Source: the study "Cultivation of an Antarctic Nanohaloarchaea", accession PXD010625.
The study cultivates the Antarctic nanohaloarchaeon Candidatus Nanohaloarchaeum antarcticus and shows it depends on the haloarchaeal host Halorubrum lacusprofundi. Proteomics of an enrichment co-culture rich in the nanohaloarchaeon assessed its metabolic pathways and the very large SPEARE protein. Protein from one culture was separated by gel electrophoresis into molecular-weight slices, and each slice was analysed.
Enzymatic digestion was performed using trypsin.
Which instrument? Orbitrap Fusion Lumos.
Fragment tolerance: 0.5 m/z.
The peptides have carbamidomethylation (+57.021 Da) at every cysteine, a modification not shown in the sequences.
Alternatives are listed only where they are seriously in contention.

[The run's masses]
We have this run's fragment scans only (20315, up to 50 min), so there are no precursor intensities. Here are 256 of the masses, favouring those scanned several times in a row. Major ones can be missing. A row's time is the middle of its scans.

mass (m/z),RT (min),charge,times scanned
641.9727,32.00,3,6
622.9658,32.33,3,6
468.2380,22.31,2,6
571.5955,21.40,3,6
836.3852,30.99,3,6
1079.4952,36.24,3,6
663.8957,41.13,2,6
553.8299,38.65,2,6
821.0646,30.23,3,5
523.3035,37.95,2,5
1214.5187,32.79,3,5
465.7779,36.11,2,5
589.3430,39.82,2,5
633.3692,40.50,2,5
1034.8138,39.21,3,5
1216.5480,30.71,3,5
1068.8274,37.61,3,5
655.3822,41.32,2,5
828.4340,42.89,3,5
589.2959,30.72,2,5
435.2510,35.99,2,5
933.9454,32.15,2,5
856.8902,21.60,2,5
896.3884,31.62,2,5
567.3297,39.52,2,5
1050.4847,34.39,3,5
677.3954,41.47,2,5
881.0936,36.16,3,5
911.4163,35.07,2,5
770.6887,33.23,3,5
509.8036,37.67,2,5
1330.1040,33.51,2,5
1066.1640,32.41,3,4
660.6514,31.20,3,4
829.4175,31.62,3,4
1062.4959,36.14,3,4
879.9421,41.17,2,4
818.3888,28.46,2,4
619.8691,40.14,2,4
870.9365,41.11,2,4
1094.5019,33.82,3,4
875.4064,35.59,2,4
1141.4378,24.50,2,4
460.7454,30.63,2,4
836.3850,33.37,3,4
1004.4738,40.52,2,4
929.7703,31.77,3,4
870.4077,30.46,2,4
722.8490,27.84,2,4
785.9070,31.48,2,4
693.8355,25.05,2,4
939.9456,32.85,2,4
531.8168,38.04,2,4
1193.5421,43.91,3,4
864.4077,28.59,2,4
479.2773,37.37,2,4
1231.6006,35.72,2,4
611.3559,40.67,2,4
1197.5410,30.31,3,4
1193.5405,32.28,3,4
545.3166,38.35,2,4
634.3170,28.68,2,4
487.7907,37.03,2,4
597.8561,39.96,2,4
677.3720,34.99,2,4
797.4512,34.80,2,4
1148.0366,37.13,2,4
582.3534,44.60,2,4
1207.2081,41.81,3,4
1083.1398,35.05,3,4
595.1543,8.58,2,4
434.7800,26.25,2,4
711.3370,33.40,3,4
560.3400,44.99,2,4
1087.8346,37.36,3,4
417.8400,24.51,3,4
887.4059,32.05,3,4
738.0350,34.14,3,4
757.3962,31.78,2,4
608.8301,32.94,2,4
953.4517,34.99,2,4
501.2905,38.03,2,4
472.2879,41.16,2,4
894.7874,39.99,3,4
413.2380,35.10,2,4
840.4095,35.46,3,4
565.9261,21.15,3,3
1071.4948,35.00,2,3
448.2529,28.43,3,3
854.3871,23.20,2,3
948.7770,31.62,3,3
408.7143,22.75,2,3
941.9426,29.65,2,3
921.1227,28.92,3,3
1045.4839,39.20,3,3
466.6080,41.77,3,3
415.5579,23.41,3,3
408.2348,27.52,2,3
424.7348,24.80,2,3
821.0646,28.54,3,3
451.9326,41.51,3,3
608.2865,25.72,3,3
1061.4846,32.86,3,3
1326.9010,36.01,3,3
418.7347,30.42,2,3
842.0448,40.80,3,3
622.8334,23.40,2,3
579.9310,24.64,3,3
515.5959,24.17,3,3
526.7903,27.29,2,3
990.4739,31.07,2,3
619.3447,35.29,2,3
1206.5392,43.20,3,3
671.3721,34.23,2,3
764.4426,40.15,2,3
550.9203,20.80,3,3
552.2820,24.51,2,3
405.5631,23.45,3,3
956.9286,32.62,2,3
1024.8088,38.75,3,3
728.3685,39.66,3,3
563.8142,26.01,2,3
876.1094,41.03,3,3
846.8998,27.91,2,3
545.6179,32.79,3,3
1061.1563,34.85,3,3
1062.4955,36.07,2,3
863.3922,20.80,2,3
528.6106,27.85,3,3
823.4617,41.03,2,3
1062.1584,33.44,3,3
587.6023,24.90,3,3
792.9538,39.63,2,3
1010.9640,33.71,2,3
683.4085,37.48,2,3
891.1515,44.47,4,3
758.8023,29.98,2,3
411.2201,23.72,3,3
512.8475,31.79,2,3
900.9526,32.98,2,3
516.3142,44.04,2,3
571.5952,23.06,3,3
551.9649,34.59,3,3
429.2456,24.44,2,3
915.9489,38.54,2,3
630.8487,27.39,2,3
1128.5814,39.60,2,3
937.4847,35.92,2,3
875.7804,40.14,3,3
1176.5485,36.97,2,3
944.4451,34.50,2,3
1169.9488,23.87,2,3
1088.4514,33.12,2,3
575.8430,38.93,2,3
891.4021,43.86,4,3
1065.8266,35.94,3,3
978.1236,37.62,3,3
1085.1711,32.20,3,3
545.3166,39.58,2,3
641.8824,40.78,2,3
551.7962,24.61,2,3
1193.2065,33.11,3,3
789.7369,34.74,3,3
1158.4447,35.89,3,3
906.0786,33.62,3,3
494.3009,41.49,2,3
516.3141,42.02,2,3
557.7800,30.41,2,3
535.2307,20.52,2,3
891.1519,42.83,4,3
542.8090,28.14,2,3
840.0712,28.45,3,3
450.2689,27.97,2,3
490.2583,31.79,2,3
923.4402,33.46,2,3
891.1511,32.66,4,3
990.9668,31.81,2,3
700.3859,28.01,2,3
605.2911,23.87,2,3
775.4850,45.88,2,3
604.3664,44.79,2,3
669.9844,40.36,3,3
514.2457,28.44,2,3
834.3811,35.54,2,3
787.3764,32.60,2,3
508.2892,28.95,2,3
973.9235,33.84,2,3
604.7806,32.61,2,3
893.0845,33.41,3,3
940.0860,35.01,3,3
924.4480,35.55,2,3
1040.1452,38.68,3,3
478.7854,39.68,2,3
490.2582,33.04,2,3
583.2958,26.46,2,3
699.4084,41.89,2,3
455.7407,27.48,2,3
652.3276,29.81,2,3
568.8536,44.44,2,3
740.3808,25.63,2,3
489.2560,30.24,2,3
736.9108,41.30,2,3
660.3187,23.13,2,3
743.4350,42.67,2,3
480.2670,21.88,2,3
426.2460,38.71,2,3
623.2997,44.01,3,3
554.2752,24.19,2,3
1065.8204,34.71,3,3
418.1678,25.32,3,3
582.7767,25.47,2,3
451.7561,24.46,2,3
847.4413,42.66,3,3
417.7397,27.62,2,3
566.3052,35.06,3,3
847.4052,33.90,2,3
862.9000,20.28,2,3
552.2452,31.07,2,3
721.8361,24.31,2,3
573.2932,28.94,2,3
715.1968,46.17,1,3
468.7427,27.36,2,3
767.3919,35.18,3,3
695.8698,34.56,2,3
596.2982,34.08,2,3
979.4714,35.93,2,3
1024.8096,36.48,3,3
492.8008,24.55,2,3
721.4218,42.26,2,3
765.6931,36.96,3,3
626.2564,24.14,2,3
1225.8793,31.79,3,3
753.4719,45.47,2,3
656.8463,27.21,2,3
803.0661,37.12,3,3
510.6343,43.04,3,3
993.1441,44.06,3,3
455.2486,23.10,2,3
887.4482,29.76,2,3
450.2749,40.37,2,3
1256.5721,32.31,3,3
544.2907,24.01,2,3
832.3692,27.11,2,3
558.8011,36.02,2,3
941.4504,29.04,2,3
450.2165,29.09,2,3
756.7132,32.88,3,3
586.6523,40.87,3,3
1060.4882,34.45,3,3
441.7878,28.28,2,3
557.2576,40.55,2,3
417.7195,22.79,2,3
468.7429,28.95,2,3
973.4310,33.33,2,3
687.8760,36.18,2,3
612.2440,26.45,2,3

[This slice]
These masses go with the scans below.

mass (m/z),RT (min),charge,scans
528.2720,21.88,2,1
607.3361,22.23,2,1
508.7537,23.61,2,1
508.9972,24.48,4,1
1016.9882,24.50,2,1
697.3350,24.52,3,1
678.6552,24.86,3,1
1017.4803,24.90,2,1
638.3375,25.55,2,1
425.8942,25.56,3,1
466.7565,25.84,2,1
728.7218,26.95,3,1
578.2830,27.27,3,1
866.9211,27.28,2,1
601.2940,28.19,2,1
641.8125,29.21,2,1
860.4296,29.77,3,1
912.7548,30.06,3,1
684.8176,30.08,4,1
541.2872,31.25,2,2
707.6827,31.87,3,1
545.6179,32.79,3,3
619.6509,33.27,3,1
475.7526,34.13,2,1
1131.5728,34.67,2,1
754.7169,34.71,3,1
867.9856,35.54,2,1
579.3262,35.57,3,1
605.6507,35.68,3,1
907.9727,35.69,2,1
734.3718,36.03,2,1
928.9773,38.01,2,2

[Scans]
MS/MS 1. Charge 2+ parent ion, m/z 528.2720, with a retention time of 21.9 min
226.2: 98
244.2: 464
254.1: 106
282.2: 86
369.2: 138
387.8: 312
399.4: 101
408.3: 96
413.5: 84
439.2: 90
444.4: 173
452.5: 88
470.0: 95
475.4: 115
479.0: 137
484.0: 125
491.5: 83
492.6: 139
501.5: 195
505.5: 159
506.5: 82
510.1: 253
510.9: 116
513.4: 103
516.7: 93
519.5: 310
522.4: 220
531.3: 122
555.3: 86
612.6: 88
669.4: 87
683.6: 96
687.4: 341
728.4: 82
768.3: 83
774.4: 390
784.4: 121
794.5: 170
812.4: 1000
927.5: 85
Fragment assignments:
ion	m/z
y2	244.2
y6	687.4
y7	774.4
y7++	387.8
y8++	444.4
b3	282.2
b4	369.2
b6	555.3
b8	812.4
y2-H2O	226.2
y6-H2O	669.4
y9-NH3	927.5
b5-H2O	408.3
b8-H2O	794.5
a3	254.1
a8	784.4
parent-H2O++	519.5
Best match: [Gln->pyro-Glu]-QGISGEKEPK (prob. 99%)

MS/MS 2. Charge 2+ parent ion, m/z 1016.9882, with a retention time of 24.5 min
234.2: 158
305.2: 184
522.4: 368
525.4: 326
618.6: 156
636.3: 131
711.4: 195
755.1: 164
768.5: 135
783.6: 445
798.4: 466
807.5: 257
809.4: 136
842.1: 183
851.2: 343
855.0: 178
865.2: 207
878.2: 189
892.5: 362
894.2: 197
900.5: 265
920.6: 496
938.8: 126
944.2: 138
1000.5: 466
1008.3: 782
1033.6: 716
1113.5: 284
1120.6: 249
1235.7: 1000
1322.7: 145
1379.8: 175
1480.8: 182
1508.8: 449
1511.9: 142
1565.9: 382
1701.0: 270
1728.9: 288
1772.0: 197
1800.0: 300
Fragment assignments:
ion	m/z
y2	234.2
y3	305.2
y5	525.4
y7	711.4
y8	798.4
y10	1000.5
y11	1113.5
y15	1511.9
b4	522.4
b5	636.3
b7	807.5
b8	920.6
b9	1033.6
b10	1120.6
b11	1235.7
b11++	618.6
b12	1322.7
b13	1379.8
b14	1508.8
b14++	755.1
b15	1565.9
b15++	783.6
b16	1728.9
b16++	865.2
b17	1800.0
b17++	900.5
b18++	944.2
a8	892.5
a14	1480.8
a17	1772.0
parent-H2O++	1008.3
Best match: LRHDNGNIISDSGEGYASK (prob. 99%)

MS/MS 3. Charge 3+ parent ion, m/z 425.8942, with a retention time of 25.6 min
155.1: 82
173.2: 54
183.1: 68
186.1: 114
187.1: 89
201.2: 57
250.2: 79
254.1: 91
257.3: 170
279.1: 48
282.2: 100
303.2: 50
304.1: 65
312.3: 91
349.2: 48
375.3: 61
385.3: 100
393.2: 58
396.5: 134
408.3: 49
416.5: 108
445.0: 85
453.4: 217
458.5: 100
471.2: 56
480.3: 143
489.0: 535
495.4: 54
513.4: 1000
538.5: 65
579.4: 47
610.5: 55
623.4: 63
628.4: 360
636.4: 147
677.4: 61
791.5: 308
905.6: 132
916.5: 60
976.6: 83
Fragment assignments:
ion	m/z
y2	303.2
y3	416.5
y4	513.4
y4++	257.3
y5	628.4
y6	791.5
y6++	396.5
y7	905.6
y7++	453.4
y8	976.6
y8++	489.0
y9++	538.5
b2	201.2
b4++	186.1
y4-H2O	495.4
y5-H2O	610.5
b2-H2O	183.1
b3-H2O	282.2
a2	173.2
Best match: EAVANYDPIRK (prob. 99%)

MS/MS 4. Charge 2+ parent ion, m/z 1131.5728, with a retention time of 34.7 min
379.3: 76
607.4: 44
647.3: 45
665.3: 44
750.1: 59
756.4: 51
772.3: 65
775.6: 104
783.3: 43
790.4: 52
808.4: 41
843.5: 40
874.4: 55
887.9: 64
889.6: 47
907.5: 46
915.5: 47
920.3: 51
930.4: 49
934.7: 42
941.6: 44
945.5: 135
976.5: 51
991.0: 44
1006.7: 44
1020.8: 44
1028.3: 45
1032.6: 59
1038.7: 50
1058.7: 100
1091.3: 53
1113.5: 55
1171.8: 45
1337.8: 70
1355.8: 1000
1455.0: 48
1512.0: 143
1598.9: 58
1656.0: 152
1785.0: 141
Fragment assignments:
ion	m/z
y7	775.6
y8	874.4
y9	945.5
y10	1058.7
y11	1171.8
y13	1355.8
y14	1455.0
y15	1512.0
y15++	756.4
y17	1656.0
y18	1785.0
b3	379.3
b5	607.4
b8	808.4
b9	907.5
y13-H2O	1337.8
b8-H2O	790.4
b9-H2O	889.6
a10	976.5
Best match: SQYVEGSGVPSLIAVQQDATGR (prob. 99%)

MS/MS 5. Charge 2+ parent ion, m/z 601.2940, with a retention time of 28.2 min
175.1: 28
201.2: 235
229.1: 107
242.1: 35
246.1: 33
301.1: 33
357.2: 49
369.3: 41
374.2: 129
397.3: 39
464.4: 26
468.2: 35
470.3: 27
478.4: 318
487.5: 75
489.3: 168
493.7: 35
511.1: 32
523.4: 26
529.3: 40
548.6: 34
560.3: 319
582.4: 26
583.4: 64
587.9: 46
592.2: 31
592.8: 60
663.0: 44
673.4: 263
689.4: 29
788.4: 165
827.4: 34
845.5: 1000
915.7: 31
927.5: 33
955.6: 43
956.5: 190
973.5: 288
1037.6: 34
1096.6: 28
Fragment assignments:
ion	m/z
y1	175.1
y3	374.2
y4	489.3
y5	560.3
y6	673.4
y7	788.4
y8	845.5
y9	973.5
y9++	487.5
b2	229.1
b5	529.3
y8-H2O	827.4
y9-H2O	955.6
y9-NH3	956.5
y9-H2O++	478.4
b4-NH3	397.3
a2	201.2
Best match: DLQGDLADAQR (prob. 99%)

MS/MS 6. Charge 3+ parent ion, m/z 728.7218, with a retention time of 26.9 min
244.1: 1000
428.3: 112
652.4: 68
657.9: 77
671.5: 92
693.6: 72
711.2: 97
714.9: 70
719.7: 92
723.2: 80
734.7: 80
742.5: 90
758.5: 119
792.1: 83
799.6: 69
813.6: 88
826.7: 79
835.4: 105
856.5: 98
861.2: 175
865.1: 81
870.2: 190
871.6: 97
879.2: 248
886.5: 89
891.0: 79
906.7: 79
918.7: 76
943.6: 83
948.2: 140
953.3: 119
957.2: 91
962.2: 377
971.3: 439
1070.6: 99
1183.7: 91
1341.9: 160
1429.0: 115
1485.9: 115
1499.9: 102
Fragment assignments:
ion	m/z
y2	244.1
y4	428.3
b8	758.5
b9	871.6
b14	1341.9
b14++	671.5
b15	1429.0
b15++	714.9
b16	1485.9
b17++	792.1
b18++	835.4
b19++	879.2
b21++	971.3
b16-H2O++	734.7
b18-H2O++	826.7
b19-H2O++	870.2
b20-H2O++	918.7
b21-H2O++	962.2
Best match: LKSITGSALKEGGVSGPSSPSPQ (prob. 90%)

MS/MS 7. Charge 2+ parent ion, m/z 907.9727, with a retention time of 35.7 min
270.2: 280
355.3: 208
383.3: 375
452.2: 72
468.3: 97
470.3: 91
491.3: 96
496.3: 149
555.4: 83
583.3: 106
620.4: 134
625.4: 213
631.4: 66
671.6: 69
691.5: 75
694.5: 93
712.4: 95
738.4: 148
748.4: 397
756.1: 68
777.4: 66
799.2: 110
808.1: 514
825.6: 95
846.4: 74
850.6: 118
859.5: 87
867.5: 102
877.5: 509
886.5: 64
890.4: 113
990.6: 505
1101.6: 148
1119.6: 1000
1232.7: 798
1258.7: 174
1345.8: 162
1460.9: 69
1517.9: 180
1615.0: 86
Fragment assignments:
ion	m/z
y5	491.3
y6	620.4
y7	691.5
y8	748.4
y9	877.5
y10	990.6
y11	1119.6
y12	1232.7
y13	1345.8
y14	1460.9
y15	1517.9
y16	1615.0
y16++	808.1
b4	355.3
b5	470.3
b6	583.3
b8	825.6
y9-H2O	859.5
y11-H2O	1101.6
y16-H2O++	799.2
b5-H2O	452.2
a3	270.2
a6	555.4
Best match: LSPGDIIEIEGAETTAAK (prob. 99%)

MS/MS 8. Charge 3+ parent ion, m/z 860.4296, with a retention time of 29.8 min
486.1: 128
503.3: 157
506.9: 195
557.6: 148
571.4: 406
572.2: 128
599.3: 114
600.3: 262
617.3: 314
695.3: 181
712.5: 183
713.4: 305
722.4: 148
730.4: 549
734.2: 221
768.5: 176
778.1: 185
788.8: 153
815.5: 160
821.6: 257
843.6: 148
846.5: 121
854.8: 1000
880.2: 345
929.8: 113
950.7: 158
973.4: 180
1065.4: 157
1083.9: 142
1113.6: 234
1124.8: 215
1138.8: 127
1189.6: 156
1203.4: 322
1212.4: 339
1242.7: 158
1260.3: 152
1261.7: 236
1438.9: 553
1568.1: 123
Fragment assignments:
ion	m/z
y6	722.4
y7	821.6
y8	950.7
y9	1113.6
y9++	557.6
y10	1242.7
y12	1438.9
y18++	1083.9
y20++	1212.4
b8++	506.9
b9++	571.4
b12++	734.2
b13++	815.5
b14++	880.2
b15++	929.8
b16++	973.4
b18++	1065.4
b19++	1138.8
b20++	1203.4
b9-NH3	1124.8
parent-H2O+++	854.8
Best match: RQEVLRTEEPVEYEVSPSFER (prob. 99%)

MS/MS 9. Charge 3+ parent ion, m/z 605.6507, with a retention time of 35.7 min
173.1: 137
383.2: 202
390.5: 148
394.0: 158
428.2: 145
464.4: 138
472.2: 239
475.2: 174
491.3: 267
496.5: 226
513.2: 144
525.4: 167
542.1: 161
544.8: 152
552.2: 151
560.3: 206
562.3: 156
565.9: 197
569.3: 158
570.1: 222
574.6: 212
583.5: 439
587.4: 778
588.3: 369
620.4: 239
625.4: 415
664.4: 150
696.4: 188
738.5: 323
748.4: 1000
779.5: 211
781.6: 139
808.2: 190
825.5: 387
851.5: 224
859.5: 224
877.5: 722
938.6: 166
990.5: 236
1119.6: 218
Same neutral mass as scan 7, at another charge and at about the same time. Shared peaks include scan 7's b8, y5, y6, y8, y9, y10, y11 and y16++.
Fragment assignments:
ion	m/z
y5	491.3
y6	620.4
y8	748.4
y9	877.5
y10	990.5
y11	1119.6
y11++	560.3
y16++	808.2
y17++	851.5
b6	583.5
b7	696.4
b8	825.5
b9	938.6
y9-H2O	859.5
y13-H2O++	664.4
b10-H2O++	525.4
a2	173.1
Best match: LSPGDIIEIEGAETTAAK (prob. 99%)

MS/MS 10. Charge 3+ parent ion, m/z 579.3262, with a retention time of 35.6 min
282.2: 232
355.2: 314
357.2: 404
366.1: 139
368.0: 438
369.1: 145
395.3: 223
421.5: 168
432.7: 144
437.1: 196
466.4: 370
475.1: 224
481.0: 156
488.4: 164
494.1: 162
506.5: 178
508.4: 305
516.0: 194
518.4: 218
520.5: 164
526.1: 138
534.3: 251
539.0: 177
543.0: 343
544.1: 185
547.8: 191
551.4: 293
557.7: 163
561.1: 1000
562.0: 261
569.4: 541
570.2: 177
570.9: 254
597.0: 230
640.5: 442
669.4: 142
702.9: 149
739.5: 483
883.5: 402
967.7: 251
Fragment assignments:
ion	m/z
y3	357.2
y5	569.4
y6	640.5
y7	739.5
y9	967.7
y10++	534.3
b6	669.4
b8	883.5
y5-H2O	551.4
y5 M+1	570.2
Best match: LIENQAVDIVAPDLPK as its M+1 isotope (prob. 90%)

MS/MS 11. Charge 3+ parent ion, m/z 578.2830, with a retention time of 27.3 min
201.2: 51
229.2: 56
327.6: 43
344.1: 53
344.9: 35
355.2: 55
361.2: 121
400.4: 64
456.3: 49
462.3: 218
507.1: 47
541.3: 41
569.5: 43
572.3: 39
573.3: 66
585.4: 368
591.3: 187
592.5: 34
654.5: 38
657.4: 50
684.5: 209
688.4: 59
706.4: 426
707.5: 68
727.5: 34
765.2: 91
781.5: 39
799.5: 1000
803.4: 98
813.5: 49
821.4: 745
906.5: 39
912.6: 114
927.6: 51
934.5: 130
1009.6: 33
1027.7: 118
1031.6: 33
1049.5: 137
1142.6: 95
Fragment assignments:
ion	m/z
y3	361.2
y4	462.3
y5	591.3
y6	706.4
y7	821.4
y8	934.5
y9	1049.5
b3	355.2
b4	456.3
b5	585.4
b6	684.5
b7	799.5
b7++	400.4
b8	912.6
b9	1027.7
b10	1142.6
y3-NH3	344.1
y5-H2O	573.3
y6-H2O	688.4
y7-H2O	803.4
y9-H2O	1031.6
b7-H2O	781.5
b9-H2O	1009.6
y5 M+1	592.5
y6 M+1	707.5
Best match: VRVTEVDLDDETGER (prob. 99%)

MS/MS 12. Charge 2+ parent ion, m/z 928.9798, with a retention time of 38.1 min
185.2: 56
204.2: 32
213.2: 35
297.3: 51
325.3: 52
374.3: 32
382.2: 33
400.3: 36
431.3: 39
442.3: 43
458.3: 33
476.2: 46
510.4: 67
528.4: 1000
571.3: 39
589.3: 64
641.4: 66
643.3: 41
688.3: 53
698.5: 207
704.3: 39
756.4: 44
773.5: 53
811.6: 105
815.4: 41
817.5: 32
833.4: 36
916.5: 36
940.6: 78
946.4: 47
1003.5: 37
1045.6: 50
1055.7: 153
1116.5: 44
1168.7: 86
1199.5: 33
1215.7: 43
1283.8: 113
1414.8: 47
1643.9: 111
Fragment assignments:
ion	m/z
y2	204.2
y4	374.3
y5	431.3
y6	528.4
y7	641.4
y8	698.5
y9	811.6
y10	940.6
y11	1055.7
y12	1168.7
y13	1283.8
y14	1414.8
y17	1643.9
b2	213.2
b5	442.3
b7	688.3
b9	916.5
b10	1045.6
b12	1215.7
y6-H2O	510.4
y15-H2O++	756.4
a2	185.2
a8	773.5
Best match: VLGGDMDLDEIGIPGGIGK as its M+1 isotope (prob. 99%)

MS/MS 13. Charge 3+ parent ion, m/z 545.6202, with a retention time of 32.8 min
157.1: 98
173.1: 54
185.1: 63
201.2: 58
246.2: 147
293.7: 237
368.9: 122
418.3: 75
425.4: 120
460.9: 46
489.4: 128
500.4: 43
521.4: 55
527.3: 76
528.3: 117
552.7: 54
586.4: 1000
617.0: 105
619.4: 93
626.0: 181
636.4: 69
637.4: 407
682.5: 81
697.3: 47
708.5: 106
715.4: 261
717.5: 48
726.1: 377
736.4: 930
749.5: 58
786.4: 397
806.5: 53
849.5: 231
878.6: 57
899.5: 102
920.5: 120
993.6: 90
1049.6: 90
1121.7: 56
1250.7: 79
Fragment assignments:
ion	m/z
y2	246.2
y4	418.3
y5	489.4
y6	586.4
y6++	293.7
y7	715.4
y8	786.4
y9	899.5
y15++	749.5
b6	637.4
b7	736.4
b7++	368.9
b8	849.5
b8++	425.4
b9	920.5
b9++	460.9
b10	1049.6
y1-H2O	157.1
y7-H2O	697.3
b6-H2O	619.4
a7	708.5
Best match: HLDLSAVIAEPAGDAR (prob. 99%)

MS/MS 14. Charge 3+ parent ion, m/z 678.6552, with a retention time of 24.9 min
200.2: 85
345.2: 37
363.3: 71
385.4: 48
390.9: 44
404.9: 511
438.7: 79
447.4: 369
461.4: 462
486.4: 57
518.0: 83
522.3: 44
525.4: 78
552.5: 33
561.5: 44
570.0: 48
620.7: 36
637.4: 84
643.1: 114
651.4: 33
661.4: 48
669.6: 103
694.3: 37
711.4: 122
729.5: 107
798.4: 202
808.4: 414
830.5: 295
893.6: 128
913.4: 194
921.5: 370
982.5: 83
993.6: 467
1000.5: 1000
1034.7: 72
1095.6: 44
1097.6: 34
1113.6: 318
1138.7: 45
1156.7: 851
Compared with scan 2, this peptide measures about 0.98 Da heavier. Shared peaks include that scan's b4, y5, y7, y8, y10 and y11.
Fragment assignments:
ion	m/z
y5	525.4
y7	711.4
y8	798.4
y9	913.4
y10	1000.5
y11	1113.6
b4	522.3
b5	637.4
b7	808.4
b7++	404.9
b8	921.5
b8++	461.4
b9	1034.7
b9++	518.0
b10++	561.5
y10-H2O	982.5
y11-H2O	1095.6
b10-H2O++	552.5
a8	893.6
Best match: LRHDN[Deamidated]GNIISDSGEGYASK (prob. 85%) or LRHDNGN[Deamidated]IISDSGEGYASK (prob. 15%)

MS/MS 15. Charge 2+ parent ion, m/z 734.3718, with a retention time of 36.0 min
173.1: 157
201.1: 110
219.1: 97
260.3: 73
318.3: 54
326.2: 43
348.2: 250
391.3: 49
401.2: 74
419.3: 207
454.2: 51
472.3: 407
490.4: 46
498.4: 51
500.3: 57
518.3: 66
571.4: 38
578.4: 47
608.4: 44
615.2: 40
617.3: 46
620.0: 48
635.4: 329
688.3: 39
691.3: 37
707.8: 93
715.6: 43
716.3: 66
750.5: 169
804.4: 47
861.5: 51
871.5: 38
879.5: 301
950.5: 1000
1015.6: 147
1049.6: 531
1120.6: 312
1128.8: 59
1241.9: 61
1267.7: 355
Fragment assignments:
ion	m/z
y2	260.3
y4	472.3
y5	635.4
y6	750.5
y7	879.5
y8	950.5
y9	1049.6
y10	1120.6
y11	1267.7
b2	201.1
b3	348.2
b4	419.3
b5	518.3
y4-H2O	454.2
y5-H2O	617.3
y7-H2O	861.5
b4-H2O	401.2
b5-H2O	500.3
b6-H2O	571.4
a2	173.1
a4	391.3
a5	490.4
Best match: SLFAVAEDYPDLK (prob. 99%)

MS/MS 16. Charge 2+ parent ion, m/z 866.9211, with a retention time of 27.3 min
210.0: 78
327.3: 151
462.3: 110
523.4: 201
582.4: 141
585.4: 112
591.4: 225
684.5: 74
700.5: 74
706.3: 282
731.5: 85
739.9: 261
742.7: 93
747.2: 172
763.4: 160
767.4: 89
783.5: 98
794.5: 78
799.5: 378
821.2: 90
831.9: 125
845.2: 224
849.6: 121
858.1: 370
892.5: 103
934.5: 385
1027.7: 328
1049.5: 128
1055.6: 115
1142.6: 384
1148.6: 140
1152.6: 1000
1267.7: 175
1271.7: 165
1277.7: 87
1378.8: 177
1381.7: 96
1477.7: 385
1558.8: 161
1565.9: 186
The same neutral mass as scan 11, in a different charge state and at about the same time. Shared peaks include scan 11's b7, b9, b10, y4, y5, y6, y8 and y9.
Fragment assignments:
ion	m/z
y4	462.3
y5	591.4
y6	706.3
y8	934.5
y9	1049.5
y10	1148.6
y11	1277.7
y12	1378.8
y13	1477.7
b5	585.4
b6	684.5
b7	799.5
b9	1027.7
b10	1142.6
b11	1271.7
b14	1558.8
a3	327.3
parent-H2O++	858.1
Best match: VRVTEVDLDDETGER (prob. 99%)

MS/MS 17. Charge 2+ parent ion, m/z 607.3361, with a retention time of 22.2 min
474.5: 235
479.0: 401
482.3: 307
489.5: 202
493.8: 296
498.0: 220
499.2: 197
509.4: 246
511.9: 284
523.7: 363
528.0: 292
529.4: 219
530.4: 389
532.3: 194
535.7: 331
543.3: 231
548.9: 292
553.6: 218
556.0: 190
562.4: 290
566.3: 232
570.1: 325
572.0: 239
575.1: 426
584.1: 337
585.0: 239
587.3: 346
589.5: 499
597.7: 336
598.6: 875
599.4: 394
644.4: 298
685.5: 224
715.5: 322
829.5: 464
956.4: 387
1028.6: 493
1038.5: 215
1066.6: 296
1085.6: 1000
Fragment assignments:
ion	m/z
y5	529.4
y6	644.4
y7	715.5
y8	829.5
y10	1028.6
y11	1085.6
y11++	543.3
b5	499.2
b7	685.5
b5-NH3	482.3
parent-H2O++	598.6
Best match: KGAQNADVIAAR (prob. 99%)

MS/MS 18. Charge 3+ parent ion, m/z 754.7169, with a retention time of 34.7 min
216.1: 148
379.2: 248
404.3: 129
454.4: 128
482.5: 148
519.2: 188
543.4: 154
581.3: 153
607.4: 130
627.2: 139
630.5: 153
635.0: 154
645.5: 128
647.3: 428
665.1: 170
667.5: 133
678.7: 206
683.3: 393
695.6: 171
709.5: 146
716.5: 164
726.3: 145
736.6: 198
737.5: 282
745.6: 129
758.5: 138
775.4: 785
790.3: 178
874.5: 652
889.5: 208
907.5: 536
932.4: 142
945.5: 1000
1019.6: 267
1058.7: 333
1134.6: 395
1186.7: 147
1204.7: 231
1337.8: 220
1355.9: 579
The same neutral mass as scan 4, at another charge and at about the same time. Recurring here: that scan's b3, b5, b9, y7, y8, y9, y10 and y13.
Fragment assignments:
ion	m/z
y4	404.3
y5	519.2
y6	647.3
y7	775.4
y8	874.5
y9	945.5
y10	1058.7
y13	1355.9
y13++	678.7
b2	216.1
b3	379.2
b5	607.4
b9	907.5
b9++	454.4
b12	1204.7
y13-H2O	1337.8
b8-H2O	790.3
b9-H2O	889.5
b12-H2O	1186.7
Best match: SQYVEGSGVPSLIAVQQDATGR (prob. 99%)

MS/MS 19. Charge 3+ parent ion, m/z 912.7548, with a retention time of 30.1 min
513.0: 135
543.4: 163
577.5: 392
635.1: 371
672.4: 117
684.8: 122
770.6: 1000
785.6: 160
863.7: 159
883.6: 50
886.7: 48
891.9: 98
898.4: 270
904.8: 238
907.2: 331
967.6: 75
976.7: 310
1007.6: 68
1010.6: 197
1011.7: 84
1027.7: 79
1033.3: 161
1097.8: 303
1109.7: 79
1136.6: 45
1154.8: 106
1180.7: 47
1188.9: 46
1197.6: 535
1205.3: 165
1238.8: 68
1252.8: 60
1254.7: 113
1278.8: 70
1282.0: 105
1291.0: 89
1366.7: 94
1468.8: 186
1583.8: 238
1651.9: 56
Fragment assignments:
ion	m/z
y7	967.6
y8++	513.0
y9++	577.5
y10++	635.1
y13++	770.6
y15++	863.7
y17++	976.7
y18++	1033.3
y19++	1097.8
b5	543.4
b6	672.4
b7	785.6
b11	1197.6
b12	1254.7
b14	1468.8
b15	1583.8
b20++	1109.7
b23++	1282.0
y8-NH3	1007.6
y9-NH3	1136.6
y11-NH3	1366.7
b11-NH3	1180.7
parent-H2O+++	907.2
Best match: ATRVDELPEADGVDDEGREYWTGR (prob. 99%)

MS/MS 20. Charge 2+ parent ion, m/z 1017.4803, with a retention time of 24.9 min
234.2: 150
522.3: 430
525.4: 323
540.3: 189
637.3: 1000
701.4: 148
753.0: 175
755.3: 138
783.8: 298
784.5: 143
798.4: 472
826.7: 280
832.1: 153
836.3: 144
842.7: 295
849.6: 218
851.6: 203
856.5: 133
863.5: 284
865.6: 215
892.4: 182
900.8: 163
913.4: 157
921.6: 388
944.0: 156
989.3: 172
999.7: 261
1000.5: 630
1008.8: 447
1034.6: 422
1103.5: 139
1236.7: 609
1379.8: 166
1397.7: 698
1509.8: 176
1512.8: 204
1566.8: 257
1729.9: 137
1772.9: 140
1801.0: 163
Same neutral mass as scan 14, in a different charge state and at about the same time. Recurring here: that scan's b4, b5, b8, b9, y5, y8, y9 and y10.
Fragment assignments:
ion	m/z
y2	234.2
y5	525.4
y8	798.4
y9	913.4
y10	1000.5
y14	1397.7
y15	1512.8
b4	522.3
b5	637.3
b8	921.6
b9	1034.6
b11	1236.7
b14	1509.8
b15	1566.8
b16	1729.9
b16++	865.6
b17	1801.0
y14-H2O	1379.8
a17	1772.9
parent-H2O++	1008.8
Best match: LRHDN[Deamidated]GNIISDSGEGYASK (prob. 98%)

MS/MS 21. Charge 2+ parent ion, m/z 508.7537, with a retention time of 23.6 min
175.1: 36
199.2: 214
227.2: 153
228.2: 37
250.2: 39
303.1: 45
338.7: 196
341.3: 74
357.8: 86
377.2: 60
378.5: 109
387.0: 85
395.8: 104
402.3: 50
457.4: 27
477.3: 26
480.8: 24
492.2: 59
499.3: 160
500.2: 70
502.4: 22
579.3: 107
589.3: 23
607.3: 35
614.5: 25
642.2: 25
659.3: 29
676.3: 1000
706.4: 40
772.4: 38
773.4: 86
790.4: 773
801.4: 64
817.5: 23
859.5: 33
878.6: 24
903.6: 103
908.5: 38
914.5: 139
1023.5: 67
Fragment assignments:
ion	m/z
y1	175.1
y3	377.2
y4	492.2
y5	579.3
y6	676.3
y6++	338.7
y7	790.4
y7++	395.8
y8	903.6
b2	227.2
b3	341.3
y6-NH3	659.3
y7-H2O	772.4
y7-NH3	773.4
y7-H2O++	387.0
a2	199.2
Best match: LLNPSDSDR (prob. 99%)

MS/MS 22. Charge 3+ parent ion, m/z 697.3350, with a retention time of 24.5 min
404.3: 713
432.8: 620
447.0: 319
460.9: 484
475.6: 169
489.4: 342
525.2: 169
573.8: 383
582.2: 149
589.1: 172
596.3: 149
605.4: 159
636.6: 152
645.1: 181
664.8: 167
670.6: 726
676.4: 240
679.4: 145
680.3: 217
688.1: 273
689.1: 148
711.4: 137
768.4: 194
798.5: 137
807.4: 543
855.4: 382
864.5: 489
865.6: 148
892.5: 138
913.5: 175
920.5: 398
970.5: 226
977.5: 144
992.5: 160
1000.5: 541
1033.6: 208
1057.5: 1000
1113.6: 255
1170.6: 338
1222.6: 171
Fragment assignments: no ion series assigned
Best match: unknown

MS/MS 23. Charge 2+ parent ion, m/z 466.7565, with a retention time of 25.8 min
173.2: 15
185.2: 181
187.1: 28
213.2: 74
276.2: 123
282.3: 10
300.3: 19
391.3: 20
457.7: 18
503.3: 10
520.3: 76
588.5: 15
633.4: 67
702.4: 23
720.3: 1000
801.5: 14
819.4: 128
Fragment assignments:
ion	m/z
y2	276.2
y4	520.3
y5	633.4
y6	720.3
y7	819.4
b2	213.2
y4-NH3	503.3
y6-H2O	702.4
y7-H2O	801.5
a2	185.2
Best match: IVSIEDTR (prob. 98%)

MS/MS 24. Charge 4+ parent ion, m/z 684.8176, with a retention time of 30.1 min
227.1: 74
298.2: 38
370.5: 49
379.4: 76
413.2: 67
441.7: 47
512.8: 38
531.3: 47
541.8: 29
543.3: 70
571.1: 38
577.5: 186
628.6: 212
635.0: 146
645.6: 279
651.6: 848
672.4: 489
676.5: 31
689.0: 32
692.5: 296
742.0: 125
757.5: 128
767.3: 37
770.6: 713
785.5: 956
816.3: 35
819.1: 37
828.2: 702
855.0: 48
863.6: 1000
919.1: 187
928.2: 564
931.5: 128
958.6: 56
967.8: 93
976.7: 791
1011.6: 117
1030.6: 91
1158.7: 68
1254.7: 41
Same neutral mass as scan 19, in a different charge state and at about the same time. The peaks in common include scan 19's b7, b12, y8++, y9++, y10++, y13++, y15++ and y17++.
Fragment assignments:
ion	m/z
y8++	512.8
y9++	577.5
y10++	635.0
y11++	692.5
y12++	742.0
y13++	770.6
y14++	828.2
y15++	863.6
y16++	928.2
y17++	976.7
y17+++	651.6
y18+++	689.0
b5	543.3
b6	672.4
b7	785.5
b8++	441.7
b9	1011.6
b10++	541.8
b12	1254.7
y14-H2O++	819.1
y16-H2O++	919.1
a7	757.5
y17-H2O++ or y17-NH3++	967.8
Best match: ATRVDELPEADGVDDEGREYWTGR (prob. 99%)

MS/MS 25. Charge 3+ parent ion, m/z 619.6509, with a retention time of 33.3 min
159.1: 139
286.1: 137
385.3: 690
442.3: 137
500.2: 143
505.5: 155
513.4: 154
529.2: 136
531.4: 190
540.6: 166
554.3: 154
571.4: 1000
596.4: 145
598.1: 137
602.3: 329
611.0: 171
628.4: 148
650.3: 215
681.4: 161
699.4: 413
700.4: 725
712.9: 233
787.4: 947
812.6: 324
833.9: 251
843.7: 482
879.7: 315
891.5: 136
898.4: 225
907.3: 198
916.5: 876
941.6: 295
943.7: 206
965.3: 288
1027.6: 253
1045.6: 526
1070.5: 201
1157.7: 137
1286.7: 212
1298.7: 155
Fragment assignments:
ion	m/z
y3	385.3
y4	571.4
y5	700.4
y6	787.4
y7	916.5
y8	1045.6
y15+++	596.4
b4	442.3
b5	513.4
b7	699.4
b8	812.6
b9	941.6
b10	1070.5
b11	1157.7
b12	1286.7
y4-NH3	554.3
y7-H2O	898.4
y8-H2O	1027.6
b7-H2O	681.4
y4++ or b6++	286.1
imm(W)	159.1
Best match: AKELAGELEESEWPIR (prob. 99%)

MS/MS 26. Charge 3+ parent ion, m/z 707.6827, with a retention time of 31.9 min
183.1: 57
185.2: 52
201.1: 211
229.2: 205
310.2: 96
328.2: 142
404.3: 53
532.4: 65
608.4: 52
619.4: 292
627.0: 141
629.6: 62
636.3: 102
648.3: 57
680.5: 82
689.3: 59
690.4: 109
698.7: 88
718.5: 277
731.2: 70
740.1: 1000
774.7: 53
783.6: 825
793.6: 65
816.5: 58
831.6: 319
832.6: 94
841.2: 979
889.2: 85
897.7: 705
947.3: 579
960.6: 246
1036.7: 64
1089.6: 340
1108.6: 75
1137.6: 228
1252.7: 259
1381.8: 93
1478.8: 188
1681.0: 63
Fragment assignments:
ion	m/z
y3	404.3
y4	532.4
y5	619.4
y6	718.5
y7	831.6
y8	960.6
y9	1089.6
y10	1252.7
y10++	627.0
y11	1381.8
y12	1478.8
y12++	740.1
y13++	783.6
y14	1681.0
y14++	841.2
y15++	897.7
y16++	947.3
b2	229.2
b3	328.2
y13-H2O++	774.7
y15-NH3++	889.2
a2	201.1
b3-H2O or y5++	310.2
y7 M+1	832.6
Best match: EVVLDSPEYEEIVSKNDR (prob. 99%)

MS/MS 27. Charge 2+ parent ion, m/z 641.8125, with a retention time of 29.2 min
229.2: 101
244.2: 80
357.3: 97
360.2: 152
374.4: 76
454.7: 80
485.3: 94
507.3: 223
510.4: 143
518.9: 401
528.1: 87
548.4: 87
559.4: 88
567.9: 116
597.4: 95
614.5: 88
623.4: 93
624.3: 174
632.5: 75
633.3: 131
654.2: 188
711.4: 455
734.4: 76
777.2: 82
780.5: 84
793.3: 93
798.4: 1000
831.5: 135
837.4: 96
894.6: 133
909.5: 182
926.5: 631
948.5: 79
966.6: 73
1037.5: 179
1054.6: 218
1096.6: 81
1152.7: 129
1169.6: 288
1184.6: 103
Fragment assignments:
ion	m/z
y3	360.2
y4	507.3
y6	711.4
y7	798.4
y8	926.5
y9	1054.6
y9++	528.1
y10	1169.6
b2	229.2
b3	357.3
b4	485.3
y7-H2O	780.5
y8-NH3	909.5
y8-H2O++	454.7
y9-NH3	1037.5
y9-H2O++	518.9
y10-NH3	1152.7
a9	966.6
Best match: IDQQSGFFANR (prob. 99%)

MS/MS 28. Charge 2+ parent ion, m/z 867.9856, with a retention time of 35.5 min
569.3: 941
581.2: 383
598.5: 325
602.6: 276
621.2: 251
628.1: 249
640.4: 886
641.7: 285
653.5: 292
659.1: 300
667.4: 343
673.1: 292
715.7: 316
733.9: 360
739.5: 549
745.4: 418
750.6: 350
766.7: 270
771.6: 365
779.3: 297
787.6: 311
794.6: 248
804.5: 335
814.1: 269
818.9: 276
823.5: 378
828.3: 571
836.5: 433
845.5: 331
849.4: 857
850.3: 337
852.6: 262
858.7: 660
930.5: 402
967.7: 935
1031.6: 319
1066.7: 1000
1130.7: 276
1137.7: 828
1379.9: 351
Fragment assignments:
ion	m/z
y5	569.3
y6	640.4
y7	739.5
y8	852.6
y9	967.7
y10	1066.7
y11	1137.7
y13	1379.9
b5	598.5
b7-H2O	750.6
Best match: LIENQAVDIVAPDLPK (prob. 99%)

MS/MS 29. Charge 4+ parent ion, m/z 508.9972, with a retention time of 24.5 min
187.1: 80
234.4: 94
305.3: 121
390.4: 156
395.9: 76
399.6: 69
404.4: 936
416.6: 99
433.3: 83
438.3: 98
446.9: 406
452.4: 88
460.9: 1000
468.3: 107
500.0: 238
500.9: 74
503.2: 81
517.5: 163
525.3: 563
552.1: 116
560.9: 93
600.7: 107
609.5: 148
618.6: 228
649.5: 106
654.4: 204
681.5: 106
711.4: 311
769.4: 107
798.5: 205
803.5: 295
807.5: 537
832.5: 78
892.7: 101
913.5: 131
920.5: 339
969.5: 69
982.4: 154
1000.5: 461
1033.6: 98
The same neutral mass as scan 2, at another charge and at about the same time. The peaks in common include that scan's b8, b9, b11++, y3, y5, y7, y8 and y10.
Fragment assignments:
ion	m/z
y3	305.3
y4	468.3
y5	525.3
y6	654.4
y7	711.4
y8	798.5
y8++	399.6
y9	913.5
y10	1000.5
b7	807.5
b7++	404.4
b8	920.5
b9	1033.6
b9++	517.5
b10++	560.9
b11++	618.6
b17+++	600.7
y10-H2O	982.4
b11-H2O++	609.5
b13-H2O++	681.5
b8++ or b13+++	460.9
Best match: LRHDNGNIISDSGEGYASK (prob. 99%)

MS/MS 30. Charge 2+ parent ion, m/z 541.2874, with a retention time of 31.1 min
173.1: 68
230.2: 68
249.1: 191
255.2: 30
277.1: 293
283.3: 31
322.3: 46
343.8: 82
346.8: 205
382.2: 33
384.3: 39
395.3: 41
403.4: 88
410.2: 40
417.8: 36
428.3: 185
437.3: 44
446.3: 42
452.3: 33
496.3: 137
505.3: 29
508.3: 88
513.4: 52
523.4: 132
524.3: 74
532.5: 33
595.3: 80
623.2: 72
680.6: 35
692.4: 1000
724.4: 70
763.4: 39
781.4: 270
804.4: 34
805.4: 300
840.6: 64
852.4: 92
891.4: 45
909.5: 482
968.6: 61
Fragment assignments:
ion	m/z
y3	395.3
y5	595.3
y6	692.4
y6++	346.8
y7	805.4
y7++	403.4
y8	968.6
b2	277.1
a2	249.1
Best match: LYLPAEYGR (prob. 99%)

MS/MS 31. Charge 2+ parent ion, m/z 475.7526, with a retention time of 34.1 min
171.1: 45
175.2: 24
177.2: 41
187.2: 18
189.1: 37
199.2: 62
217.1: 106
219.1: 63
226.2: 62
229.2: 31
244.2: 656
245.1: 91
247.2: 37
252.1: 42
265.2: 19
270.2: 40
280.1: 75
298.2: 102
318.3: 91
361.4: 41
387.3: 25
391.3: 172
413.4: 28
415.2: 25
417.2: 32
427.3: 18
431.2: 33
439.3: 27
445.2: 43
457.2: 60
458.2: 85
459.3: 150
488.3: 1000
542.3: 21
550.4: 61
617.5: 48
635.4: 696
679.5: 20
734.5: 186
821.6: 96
Fragment assignments:
ion	m/z
y2	244.2
y3	391.3
y4	488.3
y5	635.4
y5++	318.3
y6	734.5
y7	821.6
b2	217.1
y2-H2O	226.2
b2-H2O	199.2
b3-H2O	298.2
b4-H2O	445.2
b5-H2O	542.3
a2	189.1
Best match: ESVFPFPK (prob. 99%)

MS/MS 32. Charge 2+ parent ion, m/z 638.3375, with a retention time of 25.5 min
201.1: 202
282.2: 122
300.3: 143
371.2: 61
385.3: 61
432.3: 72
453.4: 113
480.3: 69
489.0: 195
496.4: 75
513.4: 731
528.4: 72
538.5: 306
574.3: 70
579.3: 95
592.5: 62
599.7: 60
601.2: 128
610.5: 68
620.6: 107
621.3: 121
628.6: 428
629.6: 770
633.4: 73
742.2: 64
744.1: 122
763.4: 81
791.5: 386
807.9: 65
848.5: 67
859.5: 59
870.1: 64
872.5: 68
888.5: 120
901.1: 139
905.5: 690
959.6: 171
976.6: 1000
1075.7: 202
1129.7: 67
Same neutral mass as scan 3, at another charge and at about the same time. Shared peaks include scan 3's b2, y4, y6, y7, y7++, y8, y8++ and y9++.
Fragment assignments:
ion	m/z
y4	513.4
y6	791.5
y7	905.5
y7++	453.4
y8	976.6
y8++	489.0
y9	1075.7
y9++	538.5
b2	201.1
b3	300.3
b4	371.2
b7	763.4
y4-NH3	496.4
y5-H2O	610.5
y7-NH3	888.5
y8-NH3	959.6
b3-H2O	282.2
parent-H2O++	629.6
Best match: EAVANYDPIRK (prob. 99%)

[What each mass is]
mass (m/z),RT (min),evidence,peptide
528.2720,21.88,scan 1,[Gln->pyro-Glu]-QGISGEKEPK
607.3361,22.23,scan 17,KGAQNADVIAAR
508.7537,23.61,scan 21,LLNPSDSDR
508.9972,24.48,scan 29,LRHDNGNIISDSGEGYASK
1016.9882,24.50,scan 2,LRHDNGNIISDSGEGYASK
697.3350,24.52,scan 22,no label
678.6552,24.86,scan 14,LRHDN[Deamidated]GNIISDSGEGYASK (site uncertain)
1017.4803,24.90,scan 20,LRHDN[Deamidated]GNIISDSGEGYASK
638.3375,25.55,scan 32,EAVANYDPIRK
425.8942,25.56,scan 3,EAVANYDPIRK
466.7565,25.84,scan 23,IVSIEDTR
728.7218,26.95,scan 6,LKSITGSALKEGGVSGPSSPSPQ
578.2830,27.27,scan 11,VRVTEVDLDDETGER
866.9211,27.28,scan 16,VRVTEVDLDDETGER
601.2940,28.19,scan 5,DLQGDLADAQR
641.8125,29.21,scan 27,IDQQSGFFANR
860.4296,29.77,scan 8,RQEVLRTEEPVEYEVSPSFER
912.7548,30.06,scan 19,ATRVDELPEADGVDDEGREYWTGR
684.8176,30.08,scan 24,ATRVDELPEADGVDDEGREYWTGR
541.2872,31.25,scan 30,LYLPAEYGR
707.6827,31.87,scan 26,EVVLDSPEYEEIVSKNDR
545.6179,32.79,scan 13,HLDLSAVIAEPAGDAR
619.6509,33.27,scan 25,AKELAGELEESEWPIR
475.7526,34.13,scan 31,ESVFPFPK
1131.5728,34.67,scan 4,SQYVEGSGVPSLIAVQQDATGR
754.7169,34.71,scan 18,SQYVEGSGVPSLIAVQQDATGR
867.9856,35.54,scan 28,LIENQAVDIVAPDLPK
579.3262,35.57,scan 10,LIENQAVDIVAPDLPK as its M+1 isotope
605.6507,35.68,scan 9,LSPGDIIEIEGAETTAAK
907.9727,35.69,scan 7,LSPGDIIEIEGAETTAAK
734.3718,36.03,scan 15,SLFAVAEDYPDLK
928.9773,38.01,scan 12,VLGGDMDLDEIGIPGGIGK as its M+1 isotope